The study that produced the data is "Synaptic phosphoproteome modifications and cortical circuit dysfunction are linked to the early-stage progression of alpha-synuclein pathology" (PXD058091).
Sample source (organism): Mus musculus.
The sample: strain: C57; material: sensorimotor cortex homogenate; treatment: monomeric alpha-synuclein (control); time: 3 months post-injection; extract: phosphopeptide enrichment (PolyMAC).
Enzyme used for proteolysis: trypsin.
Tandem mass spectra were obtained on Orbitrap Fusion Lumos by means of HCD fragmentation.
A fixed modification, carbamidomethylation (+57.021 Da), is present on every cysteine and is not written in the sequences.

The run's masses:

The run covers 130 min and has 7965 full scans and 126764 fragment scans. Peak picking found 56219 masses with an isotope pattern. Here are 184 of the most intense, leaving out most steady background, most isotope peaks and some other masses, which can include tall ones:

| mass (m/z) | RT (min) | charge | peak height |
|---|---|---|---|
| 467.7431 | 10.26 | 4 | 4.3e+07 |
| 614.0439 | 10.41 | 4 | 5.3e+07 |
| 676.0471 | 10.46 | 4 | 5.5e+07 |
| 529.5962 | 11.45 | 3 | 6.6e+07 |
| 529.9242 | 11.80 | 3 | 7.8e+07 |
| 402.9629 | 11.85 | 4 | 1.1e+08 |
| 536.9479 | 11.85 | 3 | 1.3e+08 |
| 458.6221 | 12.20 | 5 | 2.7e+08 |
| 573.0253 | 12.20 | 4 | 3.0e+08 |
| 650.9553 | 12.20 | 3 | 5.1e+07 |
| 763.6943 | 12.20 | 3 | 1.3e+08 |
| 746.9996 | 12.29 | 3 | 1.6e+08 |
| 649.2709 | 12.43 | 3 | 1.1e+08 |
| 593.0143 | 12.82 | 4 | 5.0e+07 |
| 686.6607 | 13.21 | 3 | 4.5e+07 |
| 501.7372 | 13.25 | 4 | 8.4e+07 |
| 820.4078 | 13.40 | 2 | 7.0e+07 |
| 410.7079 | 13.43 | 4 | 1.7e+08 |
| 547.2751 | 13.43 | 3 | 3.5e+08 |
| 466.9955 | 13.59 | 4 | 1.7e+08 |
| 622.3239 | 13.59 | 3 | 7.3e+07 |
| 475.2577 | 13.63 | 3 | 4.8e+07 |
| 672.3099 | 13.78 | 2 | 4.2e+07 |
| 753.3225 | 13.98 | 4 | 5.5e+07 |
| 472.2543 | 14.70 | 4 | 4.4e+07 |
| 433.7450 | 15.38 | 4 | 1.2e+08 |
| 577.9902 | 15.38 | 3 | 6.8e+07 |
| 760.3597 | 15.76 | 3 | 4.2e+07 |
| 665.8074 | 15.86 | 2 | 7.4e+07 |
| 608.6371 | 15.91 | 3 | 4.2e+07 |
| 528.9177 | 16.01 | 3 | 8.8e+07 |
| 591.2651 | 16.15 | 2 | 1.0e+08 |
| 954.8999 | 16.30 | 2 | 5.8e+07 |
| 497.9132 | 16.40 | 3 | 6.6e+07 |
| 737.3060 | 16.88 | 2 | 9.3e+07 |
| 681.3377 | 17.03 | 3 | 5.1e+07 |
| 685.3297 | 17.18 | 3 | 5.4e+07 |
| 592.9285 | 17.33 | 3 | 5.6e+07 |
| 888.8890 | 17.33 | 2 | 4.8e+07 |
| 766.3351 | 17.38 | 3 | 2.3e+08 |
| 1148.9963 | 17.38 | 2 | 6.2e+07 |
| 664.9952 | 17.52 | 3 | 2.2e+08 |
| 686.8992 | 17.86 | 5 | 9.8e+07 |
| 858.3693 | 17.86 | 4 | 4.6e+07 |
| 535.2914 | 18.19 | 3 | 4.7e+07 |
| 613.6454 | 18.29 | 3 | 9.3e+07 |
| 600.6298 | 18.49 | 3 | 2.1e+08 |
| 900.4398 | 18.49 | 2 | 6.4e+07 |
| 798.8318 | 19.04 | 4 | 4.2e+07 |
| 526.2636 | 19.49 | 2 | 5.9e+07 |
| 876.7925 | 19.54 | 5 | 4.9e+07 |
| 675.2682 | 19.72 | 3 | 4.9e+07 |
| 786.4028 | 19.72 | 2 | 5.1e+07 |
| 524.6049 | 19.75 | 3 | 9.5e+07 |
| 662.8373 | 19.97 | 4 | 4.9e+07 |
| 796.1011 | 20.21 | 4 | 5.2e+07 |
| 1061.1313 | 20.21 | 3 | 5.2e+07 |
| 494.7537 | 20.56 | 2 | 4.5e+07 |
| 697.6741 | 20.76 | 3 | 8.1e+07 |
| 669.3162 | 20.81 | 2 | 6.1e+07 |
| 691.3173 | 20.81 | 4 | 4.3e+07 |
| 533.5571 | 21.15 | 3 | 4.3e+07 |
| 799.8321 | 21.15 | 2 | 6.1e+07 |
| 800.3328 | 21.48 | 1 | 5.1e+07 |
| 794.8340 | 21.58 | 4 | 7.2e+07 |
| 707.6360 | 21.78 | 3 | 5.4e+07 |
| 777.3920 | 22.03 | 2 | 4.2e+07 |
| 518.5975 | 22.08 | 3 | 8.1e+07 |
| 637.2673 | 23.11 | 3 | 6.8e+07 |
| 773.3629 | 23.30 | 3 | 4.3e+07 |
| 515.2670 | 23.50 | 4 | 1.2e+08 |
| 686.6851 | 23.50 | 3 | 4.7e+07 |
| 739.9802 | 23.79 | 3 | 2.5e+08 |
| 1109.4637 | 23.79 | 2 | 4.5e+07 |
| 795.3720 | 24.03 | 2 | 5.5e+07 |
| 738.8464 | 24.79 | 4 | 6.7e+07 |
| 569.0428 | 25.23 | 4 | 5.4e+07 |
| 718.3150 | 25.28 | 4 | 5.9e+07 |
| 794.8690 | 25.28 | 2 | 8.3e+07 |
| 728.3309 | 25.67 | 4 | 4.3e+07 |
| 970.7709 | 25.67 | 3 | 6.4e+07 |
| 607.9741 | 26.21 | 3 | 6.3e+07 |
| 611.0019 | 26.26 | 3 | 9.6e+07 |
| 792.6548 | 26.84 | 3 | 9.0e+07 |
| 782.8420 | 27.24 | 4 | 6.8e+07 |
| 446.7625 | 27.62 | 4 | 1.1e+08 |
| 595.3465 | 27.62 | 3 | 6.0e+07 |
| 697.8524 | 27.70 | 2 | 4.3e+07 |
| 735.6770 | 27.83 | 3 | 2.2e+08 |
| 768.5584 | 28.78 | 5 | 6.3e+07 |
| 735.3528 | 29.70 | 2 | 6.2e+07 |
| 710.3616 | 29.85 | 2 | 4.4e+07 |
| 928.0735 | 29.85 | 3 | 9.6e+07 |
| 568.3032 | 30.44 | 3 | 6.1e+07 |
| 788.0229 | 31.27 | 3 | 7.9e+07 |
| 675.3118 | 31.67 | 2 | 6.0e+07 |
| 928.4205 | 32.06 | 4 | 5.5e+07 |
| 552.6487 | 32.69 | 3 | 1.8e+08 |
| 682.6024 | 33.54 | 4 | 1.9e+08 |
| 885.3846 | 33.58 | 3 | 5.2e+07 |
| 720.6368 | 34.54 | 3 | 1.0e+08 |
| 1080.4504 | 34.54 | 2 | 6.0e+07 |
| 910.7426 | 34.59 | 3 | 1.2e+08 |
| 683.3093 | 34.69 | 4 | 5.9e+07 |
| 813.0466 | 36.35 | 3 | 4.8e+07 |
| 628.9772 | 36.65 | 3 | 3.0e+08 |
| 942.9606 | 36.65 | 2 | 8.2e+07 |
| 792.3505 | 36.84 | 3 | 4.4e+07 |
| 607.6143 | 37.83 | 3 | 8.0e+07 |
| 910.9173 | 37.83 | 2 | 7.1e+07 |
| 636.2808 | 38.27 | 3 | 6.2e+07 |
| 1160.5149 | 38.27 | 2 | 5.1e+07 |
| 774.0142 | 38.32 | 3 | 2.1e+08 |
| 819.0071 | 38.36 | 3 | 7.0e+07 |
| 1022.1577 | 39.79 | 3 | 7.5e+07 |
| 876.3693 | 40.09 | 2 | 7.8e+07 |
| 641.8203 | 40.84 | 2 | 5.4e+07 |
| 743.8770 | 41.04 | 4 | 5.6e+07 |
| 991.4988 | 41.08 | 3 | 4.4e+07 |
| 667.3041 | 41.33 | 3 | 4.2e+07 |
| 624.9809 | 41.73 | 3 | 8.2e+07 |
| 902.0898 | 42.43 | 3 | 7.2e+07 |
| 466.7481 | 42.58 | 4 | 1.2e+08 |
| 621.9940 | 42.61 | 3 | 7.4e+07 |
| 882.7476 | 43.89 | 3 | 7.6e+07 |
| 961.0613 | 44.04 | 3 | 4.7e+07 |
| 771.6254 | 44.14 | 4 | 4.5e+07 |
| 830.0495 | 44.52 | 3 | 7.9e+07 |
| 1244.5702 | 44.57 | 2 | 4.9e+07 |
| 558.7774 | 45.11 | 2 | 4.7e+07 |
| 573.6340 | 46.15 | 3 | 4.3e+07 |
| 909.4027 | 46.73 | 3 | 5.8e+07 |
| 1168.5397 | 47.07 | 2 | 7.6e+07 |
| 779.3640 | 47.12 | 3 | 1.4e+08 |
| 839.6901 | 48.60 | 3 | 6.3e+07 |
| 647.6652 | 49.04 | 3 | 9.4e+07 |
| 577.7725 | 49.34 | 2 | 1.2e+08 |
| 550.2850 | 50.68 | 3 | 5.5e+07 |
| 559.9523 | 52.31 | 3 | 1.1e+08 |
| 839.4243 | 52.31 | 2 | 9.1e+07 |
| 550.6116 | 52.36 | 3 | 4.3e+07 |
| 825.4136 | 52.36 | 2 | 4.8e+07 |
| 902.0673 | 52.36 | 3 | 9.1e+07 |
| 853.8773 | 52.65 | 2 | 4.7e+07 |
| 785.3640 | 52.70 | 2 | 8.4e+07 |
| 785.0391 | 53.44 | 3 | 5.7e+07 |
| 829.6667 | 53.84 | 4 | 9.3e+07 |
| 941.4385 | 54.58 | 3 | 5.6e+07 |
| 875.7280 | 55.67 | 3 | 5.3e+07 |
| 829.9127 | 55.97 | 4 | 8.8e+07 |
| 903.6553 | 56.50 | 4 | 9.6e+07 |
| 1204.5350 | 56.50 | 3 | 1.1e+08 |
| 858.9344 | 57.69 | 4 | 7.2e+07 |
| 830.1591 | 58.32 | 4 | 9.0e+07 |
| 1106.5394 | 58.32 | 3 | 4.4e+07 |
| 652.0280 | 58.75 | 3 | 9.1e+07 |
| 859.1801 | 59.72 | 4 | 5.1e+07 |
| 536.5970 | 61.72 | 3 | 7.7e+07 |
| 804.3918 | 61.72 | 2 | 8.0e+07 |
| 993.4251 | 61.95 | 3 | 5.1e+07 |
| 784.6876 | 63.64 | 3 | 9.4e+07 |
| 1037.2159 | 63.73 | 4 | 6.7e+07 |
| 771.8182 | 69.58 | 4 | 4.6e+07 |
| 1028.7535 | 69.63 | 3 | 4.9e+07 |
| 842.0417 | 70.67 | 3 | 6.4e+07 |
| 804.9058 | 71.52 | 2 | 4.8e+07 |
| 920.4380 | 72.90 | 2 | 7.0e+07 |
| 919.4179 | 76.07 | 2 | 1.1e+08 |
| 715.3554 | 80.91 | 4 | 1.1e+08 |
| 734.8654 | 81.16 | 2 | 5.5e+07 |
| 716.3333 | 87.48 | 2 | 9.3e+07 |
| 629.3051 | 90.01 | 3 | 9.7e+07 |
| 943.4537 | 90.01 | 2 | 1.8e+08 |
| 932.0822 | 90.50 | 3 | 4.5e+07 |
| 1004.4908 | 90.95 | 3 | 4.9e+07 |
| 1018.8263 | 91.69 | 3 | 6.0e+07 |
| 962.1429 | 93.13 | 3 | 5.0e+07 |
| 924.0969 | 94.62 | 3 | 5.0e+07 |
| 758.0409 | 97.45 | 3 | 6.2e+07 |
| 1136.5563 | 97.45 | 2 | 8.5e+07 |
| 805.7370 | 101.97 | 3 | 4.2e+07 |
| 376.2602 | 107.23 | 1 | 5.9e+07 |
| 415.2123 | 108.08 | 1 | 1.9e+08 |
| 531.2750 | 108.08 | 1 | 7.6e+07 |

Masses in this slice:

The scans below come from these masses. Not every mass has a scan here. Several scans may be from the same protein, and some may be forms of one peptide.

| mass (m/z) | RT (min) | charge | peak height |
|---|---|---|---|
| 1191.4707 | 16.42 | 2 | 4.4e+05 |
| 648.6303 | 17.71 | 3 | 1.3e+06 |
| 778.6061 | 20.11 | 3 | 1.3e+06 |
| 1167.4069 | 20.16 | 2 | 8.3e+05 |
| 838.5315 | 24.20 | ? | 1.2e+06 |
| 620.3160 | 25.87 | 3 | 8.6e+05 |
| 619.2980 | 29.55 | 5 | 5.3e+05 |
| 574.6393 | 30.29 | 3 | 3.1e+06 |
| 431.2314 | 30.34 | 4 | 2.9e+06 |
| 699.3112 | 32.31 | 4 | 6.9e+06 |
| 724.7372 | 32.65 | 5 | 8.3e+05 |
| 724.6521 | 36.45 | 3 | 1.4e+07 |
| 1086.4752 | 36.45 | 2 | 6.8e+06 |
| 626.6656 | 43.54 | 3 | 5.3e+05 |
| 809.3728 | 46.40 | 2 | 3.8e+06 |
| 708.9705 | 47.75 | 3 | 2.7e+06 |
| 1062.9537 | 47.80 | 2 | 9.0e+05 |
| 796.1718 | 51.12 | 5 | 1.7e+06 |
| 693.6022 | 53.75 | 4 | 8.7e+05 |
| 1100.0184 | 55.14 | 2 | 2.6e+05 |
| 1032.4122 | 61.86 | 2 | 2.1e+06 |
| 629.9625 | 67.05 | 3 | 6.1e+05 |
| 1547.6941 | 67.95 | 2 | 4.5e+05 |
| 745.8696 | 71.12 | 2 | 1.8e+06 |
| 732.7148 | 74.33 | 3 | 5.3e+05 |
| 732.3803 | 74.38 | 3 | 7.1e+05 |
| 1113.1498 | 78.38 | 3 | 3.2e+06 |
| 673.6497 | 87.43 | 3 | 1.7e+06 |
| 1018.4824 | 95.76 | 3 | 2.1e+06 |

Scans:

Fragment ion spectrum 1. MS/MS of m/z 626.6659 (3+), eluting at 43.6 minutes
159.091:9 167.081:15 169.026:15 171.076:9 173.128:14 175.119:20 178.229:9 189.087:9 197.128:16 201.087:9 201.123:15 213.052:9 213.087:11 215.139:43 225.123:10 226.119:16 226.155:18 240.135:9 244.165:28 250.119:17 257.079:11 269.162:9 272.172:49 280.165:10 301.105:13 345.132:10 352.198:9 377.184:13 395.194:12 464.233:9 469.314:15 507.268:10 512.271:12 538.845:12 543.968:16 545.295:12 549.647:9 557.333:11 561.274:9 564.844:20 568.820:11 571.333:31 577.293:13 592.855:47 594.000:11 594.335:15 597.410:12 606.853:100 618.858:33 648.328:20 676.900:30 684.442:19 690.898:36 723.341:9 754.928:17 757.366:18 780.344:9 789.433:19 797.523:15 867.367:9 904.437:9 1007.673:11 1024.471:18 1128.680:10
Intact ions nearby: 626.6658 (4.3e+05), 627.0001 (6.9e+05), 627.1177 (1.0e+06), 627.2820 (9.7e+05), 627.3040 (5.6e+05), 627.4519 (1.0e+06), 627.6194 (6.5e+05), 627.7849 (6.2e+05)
Candidate sequences:
1. ELTSICS[+79.9663]PIISKPKPK - almost certain
Ions assigned: a2 at 215.139; b2-H2O at 225.123; y2-H2O at 226.155; y2 at 244.165; y4 at 469.314; y13+++ at 512.271; y10-H3PO4++ at 538.845; precursor-H3PO4+++ at 594.000; precursor-H3PO4+++ 13C at 594.335; y5 at 597.410; y11-H3PO4++ at 618.858; y6 at 684.442; y7 at 797.523; y9 at 1007.673

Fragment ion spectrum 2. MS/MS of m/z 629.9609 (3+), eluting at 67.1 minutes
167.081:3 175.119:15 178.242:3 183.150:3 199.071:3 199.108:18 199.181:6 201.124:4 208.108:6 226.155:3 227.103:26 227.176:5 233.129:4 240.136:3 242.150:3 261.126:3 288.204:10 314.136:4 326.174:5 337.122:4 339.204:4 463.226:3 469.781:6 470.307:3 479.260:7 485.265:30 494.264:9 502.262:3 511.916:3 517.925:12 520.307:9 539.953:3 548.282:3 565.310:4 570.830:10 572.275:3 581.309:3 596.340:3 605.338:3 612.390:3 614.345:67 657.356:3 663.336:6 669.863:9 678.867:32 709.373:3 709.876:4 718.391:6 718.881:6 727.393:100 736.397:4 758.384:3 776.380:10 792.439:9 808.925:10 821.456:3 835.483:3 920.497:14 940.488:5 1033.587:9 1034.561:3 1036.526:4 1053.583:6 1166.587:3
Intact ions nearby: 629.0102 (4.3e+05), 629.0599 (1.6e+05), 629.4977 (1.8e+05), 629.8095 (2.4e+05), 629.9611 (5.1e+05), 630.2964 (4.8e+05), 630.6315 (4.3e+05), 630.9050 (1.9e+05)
Candidate sequences:
1. [+42.0106]-MYPESTTGSPARLS[+79.9663]LR - about even
2. [+42.0106]-MYPESTTGS[+79.9663]PARLSLR - less likely
The fragments leave the site open.
Ions assigned (first sequence): y1 at 175.119; PE-CO internal at 199.108; PE internal at 227.103; y2 at 288.204; PES internal at 314.136; b2 at 337.122; y9-H3PO4++ at 469.781; y4-H3PO4 at 470.307; y14+++ at 517.925; y10-H3PO4++ at 520.307; y11-H3PO4++ at 570.830; y15+++ at 572.275; y12-H3PO4++ at 614.345; y12++ at 663.336; y13-H3PO4++ at 678.867; y14-H3PO4++ at 727.393; y14++ at 776.380; y15-H3PO4++ at 808.925; y9 at 1036.526

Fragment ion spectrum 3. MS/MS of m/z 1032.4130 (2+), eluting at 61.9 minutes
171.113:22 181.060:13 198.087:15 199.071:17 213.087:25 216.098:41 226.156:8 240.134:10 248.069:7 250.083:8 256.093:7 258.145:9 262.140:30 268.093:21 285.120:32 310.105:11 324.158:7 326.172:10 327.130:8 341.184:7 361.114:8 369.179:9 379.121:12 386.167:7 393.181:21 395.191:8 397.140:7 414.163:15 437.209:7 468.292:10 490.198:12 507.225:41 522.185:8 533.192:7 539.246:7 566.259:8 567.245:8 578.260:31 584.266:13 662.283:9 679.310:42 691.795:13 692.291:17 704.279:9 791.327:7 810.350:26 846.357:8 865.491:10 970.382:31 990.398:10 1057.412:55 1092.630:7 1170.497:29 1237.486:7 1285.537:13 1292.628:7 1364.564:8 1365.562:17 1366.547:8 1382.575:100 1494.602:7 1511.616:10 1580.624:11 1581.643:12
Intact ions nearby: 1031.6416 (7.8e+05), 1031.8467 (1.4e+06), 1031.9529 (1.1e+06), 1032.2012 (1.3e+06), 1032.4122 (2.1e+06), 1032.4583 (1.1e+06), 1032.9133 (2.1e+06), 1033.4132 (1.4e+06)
Candidate sequences:
1. GISQS[+79.9663]EPDLSCMTANMDK - highly likely
Ions assigned: b2 at 171.113; SQ-H2O internal at 198.087; PD internal at 213.087; SQ internal at 216.098; b3-H2O at 240.134; SC internal at 248.069; b3 at 258.145; y2 at 262.140; PDL internal at 326.172; b4-NH3 at 369.179; y3 at 393.181; y4-NH3 at 490.198; y4 at 507.225; y5 at 578.260; b6-H3PO4 at 584.266; y6-NH3 at 662.283; y6 at 679.310; y12++ at 691.795; y12++ 13C at 692.291; PDLSCM internal at 704.279; y7 at 810.350; y8 at 970.382; y9 at 1057.412; y10 at 1170.497; y12-H2O at 1364.564; y12-NH3 at 1365.562; y12 at 1382.575; y13-NH3 at 1494.602; y13 at 1511.616

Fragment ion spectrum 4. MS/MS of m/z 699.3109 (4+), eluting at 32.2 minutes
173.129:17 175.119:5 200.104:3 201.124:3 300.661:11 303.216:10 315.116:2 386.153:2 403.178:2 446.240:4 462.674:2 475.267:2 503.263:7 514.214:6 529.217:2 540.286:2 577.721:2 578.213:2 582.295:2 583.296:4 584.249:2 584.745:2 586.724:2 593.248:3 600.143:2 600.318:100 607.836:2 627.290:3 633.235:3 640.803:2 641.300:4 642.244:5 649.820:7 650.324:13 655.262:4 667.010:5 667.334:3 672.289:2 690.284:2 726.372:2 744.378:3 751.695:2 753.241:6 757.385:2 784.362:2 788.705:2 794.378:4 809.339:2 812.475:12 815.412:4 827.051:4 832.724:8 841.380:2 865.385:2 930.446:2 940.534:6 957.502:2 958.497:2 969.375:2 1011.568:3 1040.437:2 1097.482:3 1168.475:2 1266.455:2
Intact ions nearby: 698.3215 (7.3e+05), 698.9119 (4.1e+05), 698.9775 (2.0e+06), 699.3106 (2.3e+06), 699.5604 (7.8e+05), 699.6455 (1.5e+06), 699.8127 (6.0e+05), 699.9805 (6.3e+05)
Candidate sequences:
1. QSQTKSSRM[+15.9949]ETVSNAS[+79.9663]SSSNPSSPGR picked at isotope +1 - less likely
2. QSQTKSSRM[+15.9949]ETVSNASS[+79.9663]SSNPSSPGR picked at isotope +1 - less likely
3. QSQTKSSRM[+15.9949]ETVSNASSS[+79.9663]SNPSSPGR picked at isotope +1 - less likely
4. QSQTKSSRM[+15.9949]ETVS[+79.9663]NASSSSNPSSPGR picked at isotope +1 - less likely
The fragments leave the site open.
Ions assigned (first sequence): TV-CO internal at 173.129; y1 at 175.119; y4-NH3++ at 200.104; TV internal at 201.124; y6++ at 300.661; y5 at 503.263; y6-H2O at 582.295; y6-NH3 at 583.296; y6 at 600.318; b11++ at 640.803; b11++ 13C at 641.300; y13-H2O++ at 655.262; y8-NH3 at 784.362; b19++ at 1040.437; b20++ at 1097.482

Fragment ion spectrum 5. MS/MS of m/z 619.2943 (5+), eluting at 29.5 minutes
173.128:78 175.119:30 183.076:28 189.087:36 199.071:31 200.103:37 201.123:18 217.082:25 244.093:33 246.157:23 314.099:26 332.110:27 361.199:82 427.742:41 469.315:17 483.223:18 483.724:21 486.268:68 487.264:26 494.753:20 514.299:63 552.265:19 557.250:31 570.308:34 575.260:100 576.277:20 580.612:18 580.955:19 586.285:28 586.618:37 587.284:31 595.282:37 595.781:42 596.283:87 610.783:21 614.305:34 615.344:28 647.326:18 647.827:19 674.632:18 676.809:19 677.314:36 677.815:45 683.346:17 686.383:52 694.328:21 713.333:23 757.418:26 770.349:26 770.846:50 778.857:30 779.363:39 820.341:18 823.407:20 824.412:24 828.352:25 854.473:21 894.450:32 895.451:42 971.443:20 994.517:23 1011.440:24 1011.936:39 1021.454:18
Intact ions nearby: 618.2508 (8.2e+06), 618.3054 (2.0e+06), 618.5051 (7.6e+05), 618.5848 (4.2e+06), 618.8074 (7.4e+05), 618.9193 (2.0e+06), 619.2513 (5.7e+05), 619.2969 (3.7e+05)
Candidate sequences:
1. AQPSDNAPEKGNKS[+79.9663]PSPPPDGSPAATPEIR - less likely
2. AQPSDNAPEKGNKSPS[+79.9663]PPPDGSPAATPEIR - less likely
3. AQPSDNAPEKGNKSPSPPPDGS[+79.9663]PAATPEIR - less likely
The fragments leave the site open.
Ions assigned (first sequence): y1 at 175.119; b2-NH3 at 183.076; b2 at 200.103; y8++ at 427.742; y4 at 514.299; y5 at 615.344; y6 at 686.383; y7 at 757.418; y8 at 854.473; b10-NH3 at 1021.454

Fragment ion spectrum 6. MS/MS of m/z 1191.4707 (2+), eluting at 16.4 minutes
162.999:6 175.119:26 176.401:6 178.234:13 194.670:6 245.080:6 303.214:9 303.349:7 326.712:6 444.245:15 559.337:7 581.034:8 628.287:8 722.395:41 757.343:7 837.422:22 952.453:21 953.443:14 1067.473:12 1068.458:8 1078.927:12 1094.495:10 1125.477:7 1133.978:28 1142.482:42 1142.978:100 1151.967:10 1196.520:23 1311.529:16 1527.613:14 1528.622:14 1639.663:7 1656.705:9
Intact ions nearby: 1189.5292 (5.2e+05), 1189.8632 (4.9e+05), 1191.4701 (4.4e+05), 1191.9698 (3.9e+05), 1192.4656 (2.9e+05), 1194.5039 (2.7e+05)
Candidate sequences:
1. KSLDS[+79.9663]DESEDEDDDYQQKR - highly likely
Ions assigned: y1 at 175.119; y2 at 303.214; b4 at 444.245; y4 at 559.337; y5 at 722.395; b7-H3PO4 at 757.343; y6 at 837.422; y7 at 952.453; y8 at 1067.473; precursor-H3PO4++ at 1142.482; precursor-H3PO4++ 13C at 1142.978; y9 at 1196.520; y12 at 1527.613; y12 13C at 1528.622

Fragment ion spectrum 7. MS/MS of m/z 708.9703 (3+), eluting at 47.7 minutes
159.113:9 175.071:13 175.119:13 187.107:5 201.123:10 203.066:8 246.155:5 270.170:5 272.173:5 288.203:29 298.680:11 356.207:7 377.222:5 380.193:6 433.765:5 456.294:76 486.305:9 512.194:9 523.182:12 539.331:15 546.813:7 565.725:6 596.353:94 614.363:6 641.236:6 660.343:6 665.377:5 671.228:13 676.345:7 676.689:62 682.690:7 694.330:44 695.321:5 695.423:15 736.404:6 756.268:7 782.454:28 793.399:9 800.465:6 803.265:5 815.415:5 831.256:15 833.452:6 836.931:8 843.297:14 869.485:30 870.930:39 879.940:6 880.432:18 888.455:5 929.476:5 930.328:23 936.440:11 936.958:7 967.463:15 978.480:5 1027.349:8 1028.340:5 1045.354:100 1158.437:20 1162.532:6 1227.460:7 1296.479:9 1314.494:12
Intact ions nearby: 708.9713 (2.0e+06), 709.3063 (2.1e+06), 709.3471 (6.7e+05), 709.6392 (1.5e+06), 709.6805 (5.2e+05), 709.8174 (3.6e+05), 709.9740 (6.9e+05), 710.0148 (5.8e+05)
Candidate sequences:
1. DSSDEHCVDISSVGT[+79.9663]PLAR - almost certain
Ions assigned: SV-CO internal at 159.113; a2 at 175.071; y1 at 175.119; SV internal at 187.107; IS internal at 201.123; b2 at 203.066; y2 at 246.155; y5-H3PO4++ at 270.170; y6-H3PO4++ at 298.680; y4 at 456.294; HCVD internal at 512.194; b9++ at 523.182; y5-H3PO4 at 539.331; y6-H3PO4 at 596.353; b6 at 671.228; y6 at 694.330; y7-H3PO4 at 695.423; y8-H3PO4 at 782.454; y7 at 793.399; a7 at 803.265; b7 at 831.256; y9-H3PO4 at 869.485; y8 at 880.432; b8 at 930.328; y9 at 967.463; b9-H2O at 1027.349; b9 at 1045.354; b10 at 1158.437; b11-H2O at 1227.460; b12-H2O at 1314.494

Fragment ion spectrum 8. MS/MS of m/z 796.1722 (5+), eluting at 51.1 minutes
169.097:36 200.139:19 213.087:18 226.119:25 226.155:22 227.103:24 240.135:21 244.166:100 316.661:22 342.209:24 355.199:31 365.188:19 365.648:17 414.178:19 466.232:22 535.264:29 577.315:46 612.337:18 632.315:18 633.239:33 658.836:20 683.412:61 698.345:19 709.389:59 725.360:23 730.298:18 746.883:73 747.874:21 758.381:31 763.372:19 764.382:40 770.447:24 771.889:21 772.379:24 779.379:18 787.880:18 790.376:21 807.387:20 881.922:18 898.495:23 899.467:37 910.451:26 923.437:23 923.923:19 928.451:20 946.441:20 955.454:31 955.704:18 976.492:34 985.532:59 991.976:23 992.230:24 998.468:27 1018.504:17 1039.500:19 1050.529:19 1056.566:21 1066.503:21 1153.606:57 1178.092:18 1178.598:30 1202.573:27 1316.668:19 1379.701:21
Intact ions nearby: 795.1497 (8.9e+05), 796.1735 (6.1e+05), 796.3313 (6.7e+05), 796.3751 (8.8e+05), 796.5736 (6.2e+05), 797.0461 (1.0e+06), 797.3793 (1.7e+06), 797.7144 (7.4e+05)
Candidate sequences:
1. GNKS[+79.9663]PS[+79.9663]PPPDGSPAATPEIRVN[+0.9840]HEPEPASGASPGATIPK picked at isotope +1 - more likely than not
2. GNKS[+79.9663]PS[+79.9663]PPPDGSPAATPEIRVNHEPEPASGASPGATIPK picked at isotope +2 - less likely
A deamidated peptide is hard to tell from a heavier isotope of the unmodified one.
Ions assigned (first sequence): PGA internal at 226.119; y2-H2O at 226.155; PAA internal at 240.135; y2 at 244.166; y7++ at 342.209; b7-H3PO4++ at 365.648; b8-H3PO4++ at 414.178; b5-H3PO4 at 466.232; y13++ at 577.315; b6-H3PO4 at 633.239; y7 at 683.412; b7-H3PO4 at 730.298; y8 at 770.447; y10 at 898.495; y11 at 985.532; y12 at 1056.566; y13 at 1153.606; y23++ at 1178.092; y23++ 13C at 1178.598; y15 at 1379.701

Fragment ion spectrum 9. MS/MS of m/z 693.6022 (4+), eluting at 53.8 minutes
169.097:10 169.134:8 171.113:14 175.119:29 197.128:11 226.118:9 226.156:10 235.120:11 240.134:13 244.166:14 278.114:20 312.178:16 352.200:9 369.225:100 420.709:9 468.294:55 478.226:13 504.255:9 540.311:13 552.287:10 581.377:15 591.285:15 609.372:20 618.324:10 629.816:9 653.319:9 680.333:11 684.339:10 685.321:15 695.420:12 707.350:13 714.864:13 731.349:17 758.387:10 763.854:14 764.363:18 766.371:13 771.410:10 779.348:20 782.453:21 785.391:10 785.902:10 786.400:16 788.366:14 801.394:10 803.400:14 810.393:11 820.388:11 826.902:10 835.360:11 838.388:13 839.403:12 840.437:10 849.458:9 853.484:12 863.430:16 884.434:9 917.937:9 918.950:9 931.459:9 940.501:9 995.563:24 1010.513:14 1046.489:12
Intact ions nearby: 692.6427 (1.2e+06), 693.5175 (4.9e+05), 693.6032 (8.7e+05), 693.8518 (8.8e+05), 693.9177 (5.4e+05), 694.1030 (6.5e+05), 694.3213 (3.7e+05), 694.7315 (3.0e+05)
Candidate sequences:
1. AVSSPPTS[+79.9663]PRPGSAATISSSASNIVPPR - less likely
2. AVSS[+79.9663]PPTSPRPGSAATISSSASNIVPPR - less likely
3. AVS[+79.9663]SPPTSPRPGSAATISSSASNIVPPR - less likely
4. AVSSPPTSPRPGSAATIS[+79.9663]SSASNIVPPR - less likely
The fragments leave the site open.
Ions assigned (first sequence): b2 at 171.113; y1 at 175.119; b3-H2O at 240.134; y3-NH3 at 352.200; y3 at 369.225; y4 at 468.294; y5 at 581.377; y6 at 695.420; b16-H2O++ at 763.854; y7 at 782.453; y8 at 853.484

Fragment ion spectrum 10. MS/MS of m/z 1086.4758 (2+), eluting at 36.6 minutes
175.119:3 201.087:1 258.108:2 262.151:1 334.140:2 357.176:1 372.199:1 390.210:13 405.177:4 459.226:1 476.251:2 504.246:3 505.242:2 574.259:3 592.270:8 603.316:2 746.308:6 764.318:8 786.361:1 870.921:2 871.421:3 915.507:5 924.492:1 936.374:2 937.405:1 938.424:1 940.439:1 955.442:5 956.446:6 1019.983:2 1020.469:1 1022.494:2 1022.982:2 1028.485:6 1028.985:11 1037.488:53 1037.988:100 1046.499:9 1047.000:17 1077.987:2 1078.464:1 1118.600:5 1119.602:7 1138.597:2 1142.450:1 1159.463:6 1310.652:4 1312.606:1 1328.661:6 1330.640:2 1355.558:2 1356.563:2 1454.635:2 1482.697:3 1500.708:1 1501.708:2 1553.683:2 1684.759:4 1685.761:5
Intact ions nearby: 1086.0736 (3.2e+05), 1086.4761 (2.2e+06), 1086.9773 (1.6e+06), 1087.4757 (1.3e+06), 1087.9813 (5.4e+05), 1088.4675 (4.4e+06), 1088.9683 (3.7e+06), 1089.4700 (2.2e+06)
Candidate sequences:
1. FGEAVVVGRPGS[+79.9663]GDGDSDQSR - almost certain
Ions assigned: y1 at 175.119; GEA internal at 258.108; y2 at 262.151; b3 at 334.140; GEAV internal at 357.176; y3-H2O at 372.199; y3 at 390.210; b4 at 405.177; a5 at 476.251; b5 at 504.246; y4 at 505.242; y5-H2O at 574.259; y5 at 592.270; b6 at 603.316; y7-H2O at 746.308; y7 at 764.318; y18-H3PO4++ at 870.921; y18-H3PO4++ 13C at 871.421; b9 at 915.507; y9 at 936.374; precursor-H3PO4++ at 1037.488; precursor-H3PO4++ 13C at 1037.988; b12-H3PO4 at 1138.597; y12-H3PO4 at 1159.463; b14-H3PO4 at 1310.652; b16-H3PO4 at 1482.697; b18-H3PO4 at 1684.759; b18-H3PO4 13C at 1685.761

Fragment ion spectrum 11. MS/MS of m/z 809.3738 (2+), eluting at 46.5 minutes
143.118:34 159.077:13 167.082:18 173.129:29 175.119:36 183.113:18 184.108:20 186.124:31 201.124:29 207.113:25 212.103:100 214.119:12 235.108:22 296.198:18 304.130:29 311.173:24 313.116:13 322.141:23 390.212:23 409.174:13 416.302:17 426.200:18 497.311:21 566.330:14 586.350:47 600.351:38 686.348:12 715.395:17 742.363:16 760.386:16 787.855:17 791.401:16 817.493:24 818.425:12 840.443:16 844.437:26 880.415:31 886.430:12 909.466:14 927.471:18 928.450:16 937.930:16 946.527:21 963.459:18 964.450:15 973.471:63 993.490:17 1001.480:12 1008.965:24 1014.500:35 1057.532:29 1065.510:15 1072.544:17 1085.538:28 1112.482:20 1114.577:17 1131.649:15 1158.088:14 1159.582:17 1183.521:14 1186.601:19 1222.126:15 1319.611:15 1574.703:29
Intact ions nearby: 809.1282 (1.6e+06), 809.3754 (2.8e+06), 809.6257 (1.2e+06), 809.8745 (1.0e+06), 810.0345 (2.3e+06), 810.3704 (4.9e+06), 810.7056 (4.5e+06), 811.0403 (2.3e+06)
Candidate sequences:
1. SFSLASSGNS[+79.9663]PISQR - highly likely
Ions assigned: y1 at 175.119; a2 at 207.113; b2 at 235.108; b3-H2O at 304.130; b3 at 322.141; y3 at 390.212; y5 at 600.351; precursor-H3PO4++ at 760.386; y8-H3PO4 at 840.443; y9-H3PO4 at 927.471; y10-H3PO4 at 1014.500; y11-H3PO4 at 1085.538; y10 at 1112.482; y11 at 1183.521

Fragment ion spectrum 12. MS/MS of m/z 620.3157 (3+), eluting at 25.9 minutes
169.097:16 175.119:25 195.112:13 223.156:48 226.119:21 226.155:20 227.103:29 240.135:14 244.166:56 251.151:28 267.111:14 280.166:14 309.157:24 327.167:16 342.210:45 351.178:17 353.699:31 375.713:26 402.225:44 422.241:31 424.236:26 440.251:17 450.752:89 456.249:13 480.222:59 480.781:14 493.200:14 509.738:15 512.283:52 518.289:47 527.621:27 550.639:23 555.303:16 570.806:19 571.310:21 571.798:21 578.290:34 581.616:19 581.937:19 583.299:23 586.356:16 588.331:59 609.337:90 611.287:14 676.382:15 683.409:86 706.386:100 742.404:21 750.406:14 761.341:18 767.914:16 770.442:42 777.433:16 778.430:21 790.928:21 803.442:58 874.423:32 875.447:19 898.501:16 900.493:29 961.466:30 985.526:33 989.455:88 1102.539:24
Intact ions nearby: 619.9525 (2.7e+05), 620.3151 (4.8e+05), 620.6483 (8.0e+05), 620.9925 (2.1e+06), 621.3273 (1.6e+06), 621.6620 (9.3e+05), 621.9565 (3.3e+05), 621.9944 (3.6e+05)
Candidate sequences:
1. VNHEPEPASGASPGATIPK - almost certain
Ions assigned: y2-H2O at 226.155; y2 at 244.166; y7++ at 342.210; b3 at 351.178; b4 at 480.222; b10++ at 509.738; y6 at 586.356; y7 at 683.409; y8 at 770.442; y10 at 898.501; y11 at 985.526

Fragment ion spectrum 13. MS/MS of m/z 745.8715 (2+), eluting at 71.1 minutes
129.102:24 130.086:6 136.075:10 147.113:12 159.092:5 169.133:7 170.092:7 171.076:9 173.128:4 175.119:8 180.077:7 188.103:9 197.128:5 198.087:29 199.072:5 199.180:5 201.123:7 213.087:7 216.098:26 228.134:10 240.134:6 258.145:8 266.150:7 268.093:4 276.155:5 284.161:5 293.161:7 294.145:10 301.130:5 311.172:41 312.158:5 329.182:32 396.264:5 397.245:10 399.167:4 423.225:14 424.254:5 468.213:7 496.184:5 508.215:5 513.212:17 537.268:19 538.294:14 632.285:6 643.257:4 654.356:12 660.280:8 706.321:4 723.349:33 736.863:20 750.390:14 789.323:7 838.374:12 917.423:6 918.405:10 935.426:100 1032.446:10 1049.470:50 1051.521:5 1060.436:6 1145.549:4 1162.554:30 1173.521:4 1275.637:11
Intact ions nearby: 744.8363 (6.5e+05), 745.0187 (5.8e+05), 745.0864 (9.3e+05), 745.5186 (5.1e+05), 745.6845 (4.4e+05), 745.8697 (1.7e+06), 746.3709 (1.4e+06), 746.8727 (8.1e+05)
Candidate sequences:
1. QSIINPDWNFEK - almost certain
Ions assigned: y1-H2O at 129.102; y1-NH3 at 130.086; y1 at 147.113; Imm-W at 159.092; SI-CO internal at 173.128; a2 at 188.103; b2-H2O at 198.087; b2-NH3 at 199.072; SI internal at 201.123; PD internal at 213.087; b2 at 216.098; IN internal at 228.134; y2-H2O at 258.145; y2 at 276.155; WN internal at 301.130; b3-H2O at 311.172; b3-NH3 at 312.158; b3 at 329.182; PDW internal at 399.167; y3 at 423.225; b4-H2O at 424.254; y7++ at 468.213; NPDW internal at 513.212; y4 at 537.268; b5-H2O at 538.294; PDWNF internal at 660.280; y5-NH3 at 706.321; y5 at 723.349; precursor-H2O++ at 736.863; PDWNFE internal at 789.323; y6 at 838.374; y7-H2O at 917.423; y7-NH3 at 918.405; y7 at 935.426; y8-NH3 at 1032.446; y8 at 1049.470; y9 at 1162.554; y10 at 1275.637

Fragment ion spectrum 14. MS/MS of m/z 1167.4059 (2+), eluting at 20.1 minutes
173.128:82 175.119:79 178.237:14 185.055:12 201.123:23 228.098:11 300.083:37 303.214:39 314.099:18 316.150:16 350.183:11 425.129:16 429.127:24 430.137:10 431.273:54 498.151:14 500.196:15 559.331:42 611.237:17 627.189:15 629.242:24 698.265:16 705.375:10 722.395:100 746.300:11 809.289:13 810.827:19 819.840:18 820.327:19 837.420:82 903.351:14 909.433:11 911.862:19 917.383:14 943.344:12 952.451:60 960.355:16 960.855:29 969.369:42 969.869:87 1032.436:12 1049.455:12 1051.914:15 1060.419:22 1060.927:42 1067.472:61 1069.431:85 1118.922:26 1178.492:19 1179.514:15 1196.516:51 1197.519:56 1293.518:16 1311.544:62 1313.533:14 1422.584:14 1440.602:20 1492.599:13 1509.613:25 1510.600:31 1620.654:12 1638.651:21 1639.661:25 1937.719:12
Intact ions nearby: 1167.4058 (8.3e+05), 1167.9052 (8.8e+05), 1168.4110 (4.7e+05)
Relative to scan 6, the neutral mass is about 48.13 Da lighter. Recurring here: that scan's y1, y2, y4, y5, y6, y7, y8 and y9.
Candidate sequences:
1. SLDS[+79.9663]DES[+79.9663]EDEDDDYQQKR - almost certain
Ions assigned: a2 at 173.128; y1 at 175.119; b2 at 201.123; y2 at 303.214; b3 at 316.150; y3 at 431.273; b5-H3PO4 at 500.196; y4 at 559.331; b6-H3PO4 at 629.242; y5-NH3 at 705.375; y5 at 722.395; y6 at 837.420; y7 at 952.451; y8-H2O at 1049.455; y8 at 1067.472; y9 at 1196.516; y9 13C at 1197.519; y10 at 1311.544; y11-H2O at 1422.584; y12-H3PO4 at 1509.613; y13-H3PO4 at 1638.651; y13-H3PO4 13C at 1639.661

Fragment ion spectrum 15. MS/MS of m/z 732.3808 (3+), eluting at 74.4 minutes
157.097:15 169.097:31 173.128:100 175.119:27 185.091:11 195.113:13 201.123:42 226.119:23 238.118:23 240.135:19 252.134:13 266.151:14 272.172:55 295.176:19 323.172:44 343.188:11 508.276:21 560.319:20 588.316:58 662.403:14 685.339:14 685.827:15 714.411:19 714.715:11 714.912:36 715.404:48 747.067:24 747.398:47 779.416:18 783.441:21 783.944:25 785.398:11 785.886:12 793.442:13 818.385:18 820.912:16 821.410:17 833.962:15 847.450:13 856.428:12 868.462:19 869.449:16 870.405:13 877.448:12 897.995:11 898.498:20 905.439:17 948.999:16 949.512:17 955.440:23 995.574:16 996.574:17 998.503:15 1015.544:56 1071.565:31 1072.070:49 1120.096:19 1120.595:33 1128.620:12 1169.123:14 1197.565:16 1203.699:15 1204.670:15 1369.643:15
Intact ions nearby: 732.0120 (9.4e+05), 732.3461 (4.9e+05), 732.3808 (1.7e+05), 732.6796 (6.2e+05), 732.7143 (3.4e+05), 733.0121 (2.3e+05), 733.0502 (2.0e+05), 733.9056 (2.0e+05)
Candidate sequences:
1. SLS[+79.9663]ELESLKLPAESNEKIK - more likely than not
2. S[+79.9663]LSELESLKLPAESNEKIK - less likely
The fragments leave the site open.
Ions assigned (first sequence): a2 at 173.128; b2 at 201.123; y9++ at 508.276; y14++ at 793.442; y7 at 847.450; y9-NH3 at 998.503; y9 at 1015.544; y10 at 1128.620

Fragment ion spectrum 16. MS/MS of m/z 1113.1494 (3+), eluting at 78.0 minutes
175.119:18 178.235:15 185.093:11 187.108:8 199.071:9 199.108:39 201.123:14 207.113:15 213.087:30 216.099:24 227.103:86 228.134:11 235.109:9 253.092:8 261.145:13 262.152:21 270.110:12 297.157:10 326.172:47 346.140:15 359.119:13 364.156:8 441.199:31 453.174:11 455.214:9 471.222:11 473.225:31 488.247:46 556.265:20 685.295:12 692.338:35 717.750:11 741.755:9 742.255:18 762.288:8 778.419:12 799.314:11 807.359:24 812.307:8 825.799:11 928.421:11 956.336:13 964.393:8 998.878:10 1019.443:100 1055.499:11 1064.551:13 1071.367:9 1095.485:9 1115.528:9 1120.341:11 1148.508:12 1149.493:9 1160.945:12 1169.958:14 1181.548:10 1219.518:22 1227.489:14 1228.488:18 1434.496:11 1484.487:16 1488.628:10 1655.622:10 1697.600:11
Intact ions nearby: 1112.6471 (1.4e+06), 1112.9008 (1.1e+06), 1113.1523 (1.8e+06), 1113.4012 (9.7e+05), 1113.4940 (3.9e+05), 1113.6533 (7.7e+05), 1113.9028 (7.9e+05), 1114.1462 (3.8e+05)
Candidate sequences:
1. SQLQALHIGMDS[+79.9663]SSIGSGPGDAEPDDGFPESR - less likely
2. SQLQALHIGMDSSS[+79.9663]IGSGPGDAEPDDGFPESR - less likely
3. SQLQALHIGMDSS[+79.9663]SIGSGPGDAEPDDGFPESR - less likely
4. SQLQALHIGMDSSSIGS[+79.9663]GPGDAEPDDGFPESR - less likely
The fragments leave the site open.
Ions assigned (first sequence): y1 at 175.119; b2-NH3 at 199.071; b2 at 216.099; y2 at 262.152; PGD internal at 270.110; y4-NH3 at 471.222; y4 at 488.247; y6 at 692.338; b7 at 778.419; y7 at 807.359; y9 at 1019.443; b22++ at 1095.485; y11 at 1219.518; y14 at 1488.628

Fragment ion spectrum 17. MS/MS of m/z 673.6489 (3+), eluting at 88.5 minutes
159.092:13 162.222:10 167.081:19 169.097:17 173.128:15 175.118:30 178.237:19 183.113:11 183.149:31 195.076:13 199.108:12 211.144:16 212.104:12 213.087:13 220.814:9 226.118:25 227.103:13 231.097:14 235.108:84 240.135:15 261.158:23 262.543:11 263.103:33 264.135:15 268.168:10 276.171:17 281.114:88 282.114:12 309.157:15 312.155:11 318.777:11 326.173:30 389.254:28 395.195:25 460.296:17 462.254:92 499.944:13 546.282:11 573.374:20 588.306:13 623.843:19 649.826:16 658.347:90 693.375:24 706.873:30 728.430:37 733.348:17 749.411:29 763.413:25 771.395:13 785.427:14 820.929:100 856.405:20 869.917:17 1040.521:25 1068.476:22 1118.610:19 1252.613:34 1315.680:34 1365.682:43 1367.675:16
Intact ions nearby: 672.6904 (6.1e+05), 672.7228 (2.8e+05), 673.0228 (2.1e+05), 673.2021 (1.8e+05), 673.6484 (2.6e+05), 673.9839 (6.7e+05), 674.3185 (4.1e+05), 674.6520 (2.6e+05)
Candidate sequences:
1. KFLALMREEGAS[+79.9663]PLDFD - almost certain
Ions assigned: y2-H2O at 263.103; b2 at 276.171; y2 at 281.114; PLD internal at 326.173; b3 at 389.254; b4 at 460.296; b5 at 573.374; b10++ at 588.306; b11++ at 623.843; b12-H3PO4++ at 658.347; b13-H3PO4++ at 706.873; b14-H3PO4++ at 763.413; b15-H3PO4++ at 820.929; b15++ at 869.917; b9 at 1118.610; b12-H3PO4 at 1315.680

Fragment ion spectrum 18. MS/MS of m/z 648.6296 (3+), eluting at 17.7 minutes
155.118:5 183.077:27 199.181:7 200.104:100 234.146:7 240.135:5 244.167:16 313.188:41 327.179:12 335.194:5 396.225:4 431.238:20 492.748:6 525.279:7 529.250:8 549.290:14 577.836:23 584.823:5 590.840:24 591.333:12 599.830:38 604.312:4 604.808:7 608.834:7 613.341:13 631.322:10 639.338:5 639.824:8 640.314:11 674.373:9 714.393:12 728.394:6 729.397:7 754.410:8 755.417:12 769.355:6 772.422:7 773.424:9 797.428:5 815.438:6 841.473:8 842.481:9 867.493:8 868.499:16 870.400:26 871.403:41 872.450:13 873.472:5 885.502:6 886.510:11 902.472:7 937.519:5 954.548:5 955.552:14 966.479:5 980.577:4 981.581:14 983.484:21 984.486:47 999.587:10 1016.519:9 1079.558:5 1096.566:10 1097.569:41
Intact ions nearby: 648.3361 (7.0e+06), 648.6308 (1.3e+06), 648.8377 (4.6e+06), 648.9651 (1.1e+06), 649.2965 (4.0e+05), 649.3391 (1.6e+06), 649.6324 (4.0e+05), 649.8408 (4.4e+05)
Candidate sequences: no confident match

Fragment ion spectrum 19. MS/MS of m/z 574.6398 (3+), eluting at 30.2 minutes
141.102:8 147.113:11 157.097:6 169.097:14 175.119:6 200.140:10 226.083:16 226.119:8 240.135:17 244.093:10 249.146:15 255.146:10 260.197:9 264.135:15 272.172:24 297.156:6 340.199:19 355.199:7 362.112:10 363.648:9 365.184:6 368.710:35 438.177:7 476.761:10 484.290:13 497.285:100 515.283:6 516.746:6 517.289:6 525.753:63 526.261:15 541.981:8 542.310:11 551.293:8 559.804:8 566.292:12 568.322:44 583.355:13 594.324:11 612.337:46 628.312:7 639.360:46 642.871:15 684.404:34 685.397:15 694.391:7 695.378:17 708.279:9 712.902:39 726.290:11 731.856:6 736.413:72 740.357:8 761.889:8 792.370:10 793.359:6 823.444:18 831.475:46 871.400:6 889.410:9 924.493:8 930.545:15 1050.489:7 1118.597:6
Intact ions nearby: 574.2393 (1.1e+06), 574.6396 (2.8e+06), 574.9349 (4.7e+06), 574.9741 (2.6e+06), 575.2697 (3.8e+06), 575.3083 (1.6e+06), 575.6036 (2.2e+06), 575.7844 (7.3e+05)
Candidate sequences:
1. AKGT[+79.9663]PEKVFTVSHIK - almost certain
Ions assigned: y1 at 147.113; b2 at 200.140; b3-NH3 at 240.135; y2 at 260.197; b4-H3PO4 at 340.199; PEK internal at 355.199; b4 at 438.177; y4 at 484.290; precursor-H3PO4+++ at 541.981; b6-H3PO4 at 566.292; y5 at 583.355; y11++ at 642.871; y6 at 684.404; b7-H3PO4 at 694.391; y13-H3PO4++ at 712.902; b13++ at 731.856; y13++ at 761.889; b7 at 792.370; y7 at 831.475; y8 at 930.545

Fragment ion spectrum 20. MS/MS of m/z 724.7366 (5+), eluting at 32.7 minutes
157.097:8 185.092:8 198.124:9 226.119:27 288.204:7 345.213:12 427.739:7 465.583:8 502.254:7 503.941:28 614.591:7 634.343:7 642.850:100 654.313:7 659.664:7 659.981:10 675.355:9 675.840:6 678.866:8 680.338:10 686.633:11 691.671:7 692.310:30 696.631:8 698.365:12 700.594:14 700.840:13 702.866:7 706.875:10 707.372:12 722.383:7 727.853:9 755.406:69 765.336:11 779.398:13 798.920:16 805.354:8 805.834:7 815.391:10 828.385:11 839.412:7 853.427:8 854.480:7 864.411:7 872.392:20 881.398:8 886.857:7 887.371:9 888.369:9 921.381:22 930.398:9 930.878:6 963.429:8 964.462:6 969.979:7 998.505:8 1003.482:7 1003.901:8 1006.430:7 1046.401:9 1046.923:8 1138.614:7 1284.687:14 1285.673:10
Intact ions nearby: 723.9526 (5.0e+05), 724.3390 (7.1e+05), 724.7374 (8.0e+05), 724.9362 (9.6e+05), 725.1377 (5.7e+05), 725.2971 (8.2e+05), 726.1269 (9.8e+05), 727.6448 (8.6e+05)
Candidate sequences: none found

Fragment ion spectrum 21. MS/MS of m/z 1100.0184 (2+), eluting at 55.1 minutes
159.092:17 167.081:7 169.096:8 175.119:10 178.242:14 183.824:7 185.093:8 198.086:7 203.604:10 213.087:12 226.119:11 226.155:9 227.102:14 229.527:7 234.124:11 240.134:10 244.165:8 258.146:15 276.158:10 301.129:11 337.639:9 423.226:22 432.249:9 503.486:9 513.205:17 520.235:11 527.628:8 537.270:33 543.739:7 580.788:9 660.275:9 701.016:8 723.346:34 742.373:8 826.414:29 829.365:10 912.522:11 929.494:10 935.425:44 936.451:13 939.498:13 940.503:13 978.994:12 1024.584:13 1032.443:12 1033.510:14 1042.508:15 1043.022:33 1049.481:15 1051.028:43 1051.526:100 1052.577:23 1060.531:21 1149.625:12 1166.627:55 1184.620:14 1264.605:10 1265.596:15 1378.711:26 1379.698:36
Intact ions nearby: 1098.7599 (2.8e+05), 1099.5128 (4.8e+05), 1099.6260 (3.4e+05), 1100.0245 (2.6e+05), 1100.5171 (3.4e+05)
Compared with scan 13, the neutral mass is about 708.29 Da heavier. Shared peaks include that scan's y2, y3, y4, y5, y7 and y8.
Candidate sequences:
1. TKENRQS[+79.9663]IINPDWNFEK - highly likely
2. T[+79.9663]KENRQSIINPDWNFEK - less likely
The fragments leave the site open.
Ions assigned (first sequence): Imm-W at 159.092; PD-CO internal at 185.093; PD internal at 213.087; y2-H2O at 258.146; y2 at 276.158; WN internal at 301.129; y3 at 423.226; y4-NH3 at 520.235; y4 at 537.270; y5 at 723.346; b7-H3PO4 at 826.414; y7 at 935.425; y15-H3PO4++ at 936.451; b8-H3PO4 at 939.498; b8-H3PO4 13C at 940.503; y8-NH3 at 1032.443; y8 at 1049.481; precursor-H3PO4++ at 1051.028; precursor-H3PO4++ 13C at 1051.526; b9-H3PO4 at 1052.577; b10-H3PO4 at 1166.627; b10 at 1264.605; b12-H3PO4 at 1378.711

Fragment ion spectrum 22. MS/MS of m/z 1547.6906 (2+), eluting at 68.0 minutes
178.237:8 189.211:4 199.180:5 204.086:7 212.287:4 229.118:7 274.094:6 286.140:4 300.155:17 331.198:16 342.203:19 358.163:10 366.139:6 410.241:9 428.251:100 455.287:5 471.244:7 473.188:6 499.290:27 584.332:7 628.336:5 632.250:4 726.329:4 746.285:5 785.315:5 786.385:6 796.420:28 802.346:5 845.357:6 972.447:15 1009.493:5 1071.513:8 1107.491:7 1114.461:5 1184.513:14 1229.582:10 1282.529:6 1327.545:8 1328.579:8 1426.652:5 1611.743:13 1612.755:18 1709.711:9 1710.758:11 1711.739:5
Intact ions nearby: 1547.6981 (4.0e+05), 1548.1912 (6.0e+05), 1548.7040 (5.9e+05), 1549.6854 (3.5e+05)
Candidate sequences:
1. LIDLEDSADVGEQPGEVGYSGS[+79.9663]PAEAPPSK - more likely than not
2. LIDLEDSADVGEQPGEVGYS[+79.9663]GSPAEAPPSK - less likely
The fragments leave the site open.
Ions assigned (first sequence): a2 at 199.180; ID internal at 229.118; ADV internal at 286.140; y3 at 331.198; b3 at 342.203; DLE internal at 358.163; y4-H2O at 410.241; y4 at 428.251; b4 at 455.287; IDLE internal at 471.244; DLED internal at 473.188; y5 at 499.290; b5 at 584.332; y6 at 628.336; b7 at 786.385; y8 at 796.420; b9 at 972.447; y11-H3PO4 at 1009.493; b10 at 1071.513; y11 at 1107.491; y13-H3PO4 at 1229.582; y13 at 1327.545; y14 at 1426.652; y17-H3PO4 at 1611.743; y17-H3PO4 13C at 1612.755; y17 at 1709.711

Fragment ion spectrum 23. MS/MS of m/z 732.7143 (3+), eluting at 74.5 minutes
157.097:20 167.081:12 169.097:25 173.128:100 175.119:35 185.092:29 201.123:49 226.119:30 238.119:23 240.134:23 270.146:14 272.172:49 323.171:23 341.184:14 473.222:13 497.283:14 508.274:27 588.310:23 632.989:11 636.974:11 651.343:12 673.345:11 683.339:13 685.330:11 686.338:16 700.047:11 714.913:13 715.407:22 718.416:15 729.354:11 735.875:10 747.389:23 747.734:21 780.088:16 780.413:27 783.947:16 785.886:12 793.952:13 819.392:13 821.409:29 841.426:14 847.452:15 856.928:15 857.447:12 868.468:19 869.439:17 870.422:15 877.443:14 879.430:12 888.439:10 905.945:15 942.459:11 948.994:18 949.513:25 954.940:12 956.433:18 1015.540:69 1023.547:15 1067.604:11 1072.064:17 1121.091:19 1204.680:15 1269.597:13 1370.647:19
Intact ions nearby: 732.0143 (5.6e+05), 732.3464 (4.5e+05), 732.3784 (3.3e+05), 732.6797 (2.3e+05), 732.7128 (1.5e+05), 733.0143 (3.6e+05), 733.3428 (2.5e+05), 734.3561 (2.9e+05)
Candidate sequences:
1. SLSELES[+79.9663]LKLPAESNEKIK picked at isotope +1 - about even
2. SLS[+79.9663]ELESLKLPAESNEKIK picked at isotope +1 - less likely
The fragments leave the site open.
Ions assigned (first sequence): a2 at 173.128; b2 at 201.123; b3-H2O at 270.146; y9++ at 508.274; y6 at 718.416; b8-H3PO4 at 841.426; y7 at 847.452; y9 at 1015.540

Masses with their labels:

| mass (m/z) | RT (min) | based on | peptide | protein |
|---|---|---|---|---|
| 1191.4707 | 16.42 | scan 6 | KSLDS[+79.9663]DESEDEDDDYQQKR | Pdap1 |
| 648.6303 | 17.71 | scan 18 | unlabelled | - |
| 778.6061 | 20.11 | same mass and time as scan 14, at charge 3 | SLDS[+79.9663]DES[+79.9663]EDEDDDYQQKR | Pdap1 |
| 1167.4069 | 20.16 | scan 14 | SLDS[+79.9663]DES[+79.9663]EDEDDDYQQKR | Pdap1 |
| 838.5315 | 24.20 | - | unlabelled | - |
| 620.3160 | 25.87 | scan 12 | VNHEPEPASGASPGATIPK | Bin1 |
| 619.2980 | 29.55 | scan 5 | AQPSDNAPEKGNKS[+79.9663]PSPPPDGSPAATPEIR (only a guess) | Bin1, if the peptide is right |
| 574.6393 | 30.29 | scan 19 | AKGT[+79.9663]PEKVFTVSHIK | Sv2b |
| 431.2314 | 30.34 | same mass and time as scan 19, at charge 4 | AKGT[+79.9663]PEKVFTVSHIK | Sv2b |
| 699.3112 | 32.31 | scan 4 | QSQTKSSRM[+15.9949]ETVSNAS[+79.9663]SSSNPSSPGR picked at isotope +1 (only a guess) | Pds5b, if the peptide is right |
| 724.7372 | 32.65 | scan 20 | unlabelled | - |
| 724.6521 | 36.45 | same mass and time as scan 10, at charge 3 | FGEAVVVGRPGS[+79.9663]GDGDSDQSR | Cacna1e |
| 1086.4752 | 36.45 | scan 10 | FGEAVVVGRPGS[+79.9663]GDGDSDQSR | Cacna1e |
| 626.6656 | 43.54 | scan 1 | ELTSICS[+79.9663]PIISKPKPK | Hspa4 |
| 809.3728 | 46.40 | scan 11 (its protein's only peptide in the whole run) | SFSLASSGNS[+79.9663]PISQR | Osbpl11 (rests on one peptide) |
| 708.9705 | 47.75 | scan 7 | DSSDEHCVDISSVGT[+79.9663]PLAR | Cacna1e |
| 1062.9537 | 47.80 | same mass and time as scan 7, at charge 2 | DSSDEHCVDISSVGT[+79.9663]PLAR | Cacna1e |
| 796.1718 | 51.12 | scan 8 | GNKS[+79.9663]PS[+79.9663]PPPDGSPAATPEIRVN[+0.9840]HEPEPASGASPGATIPK picked at isotope +1 (uncertain) | Bin1 |
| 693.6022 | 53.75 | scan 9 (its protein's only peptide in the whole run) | AVSSPPTS[+79.9663]PRPGSAATISSSASNIVPPR (only a guess) | Srp72, if the peptide is right (rests on one peptide) |
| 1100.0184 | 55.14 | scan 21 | TKENRQS[+79.9663]IINPDWNFEK (site uncertain) | Nsf |
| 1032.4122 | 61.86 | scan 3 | GISQS[+79.9663]EPDLSCMTANMDK | Cacna1e |
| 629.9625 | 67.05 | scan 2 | [+42.0106]-MYPESTTGSPARLS[+79.9663]LR (site uncertain) | Kcnab2 |
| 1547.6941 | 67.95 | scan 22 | LIDLEDSADVGEQPGEVGYSGS[+79.9663]PAEAPPSK (site uncertain) | Reps1 |
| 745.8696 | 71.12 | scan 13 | QSIINPDWNFEK | Nsf |
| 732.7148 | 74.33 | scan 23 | SLSELES[+79.9663]LKLPAESNEKIK picked at isotope +1 (only a guess) | Osbp, if the peptide is right |
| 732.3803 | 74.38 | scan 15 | SLS[+79.9663]ELESLKLPAESNEKIK (site uncertain) | Osbp |
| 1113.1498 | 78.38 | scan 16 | SQLQALHIGMDS[+79.9663]SSIGSGPGDAEPDDGFPESR (site uncertain) | Rock2 |
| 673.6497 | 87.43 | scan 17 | KFLALMREEGAS[+79.9663]PLDFD | Nsf |
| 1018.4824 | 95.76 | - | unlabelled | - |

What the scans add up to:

- Scans 3, 7 and 10: 3 peptides of Voltage-dependent R-type calcium channel subunit alpha-1E (Cacna1e, Q61290). These scans cover residues 4-24, 427-445 and 1047-1064 of its 2272 residues.
- Scans 6 and 14: 2 peptides of 28 kDa heat- and acid-stable phosphoprotein (Pdap1, Q3UHX2). These scans cover residues 56-74 of its 181 residues.
- Scans 8 and 12: 2 peptides of Myc box-dependent-interacting protein 1 (Bin1, O08539). These scans cover residues 293-331 of its 588 residues. Scan 5 may belong here too.
- Scans 13, 17 and 21: 3 peptides of Vesicle-fusing ATPase (Nsf, P46460). These scans cover residues 201-217 and 728-744 of its 744 residues.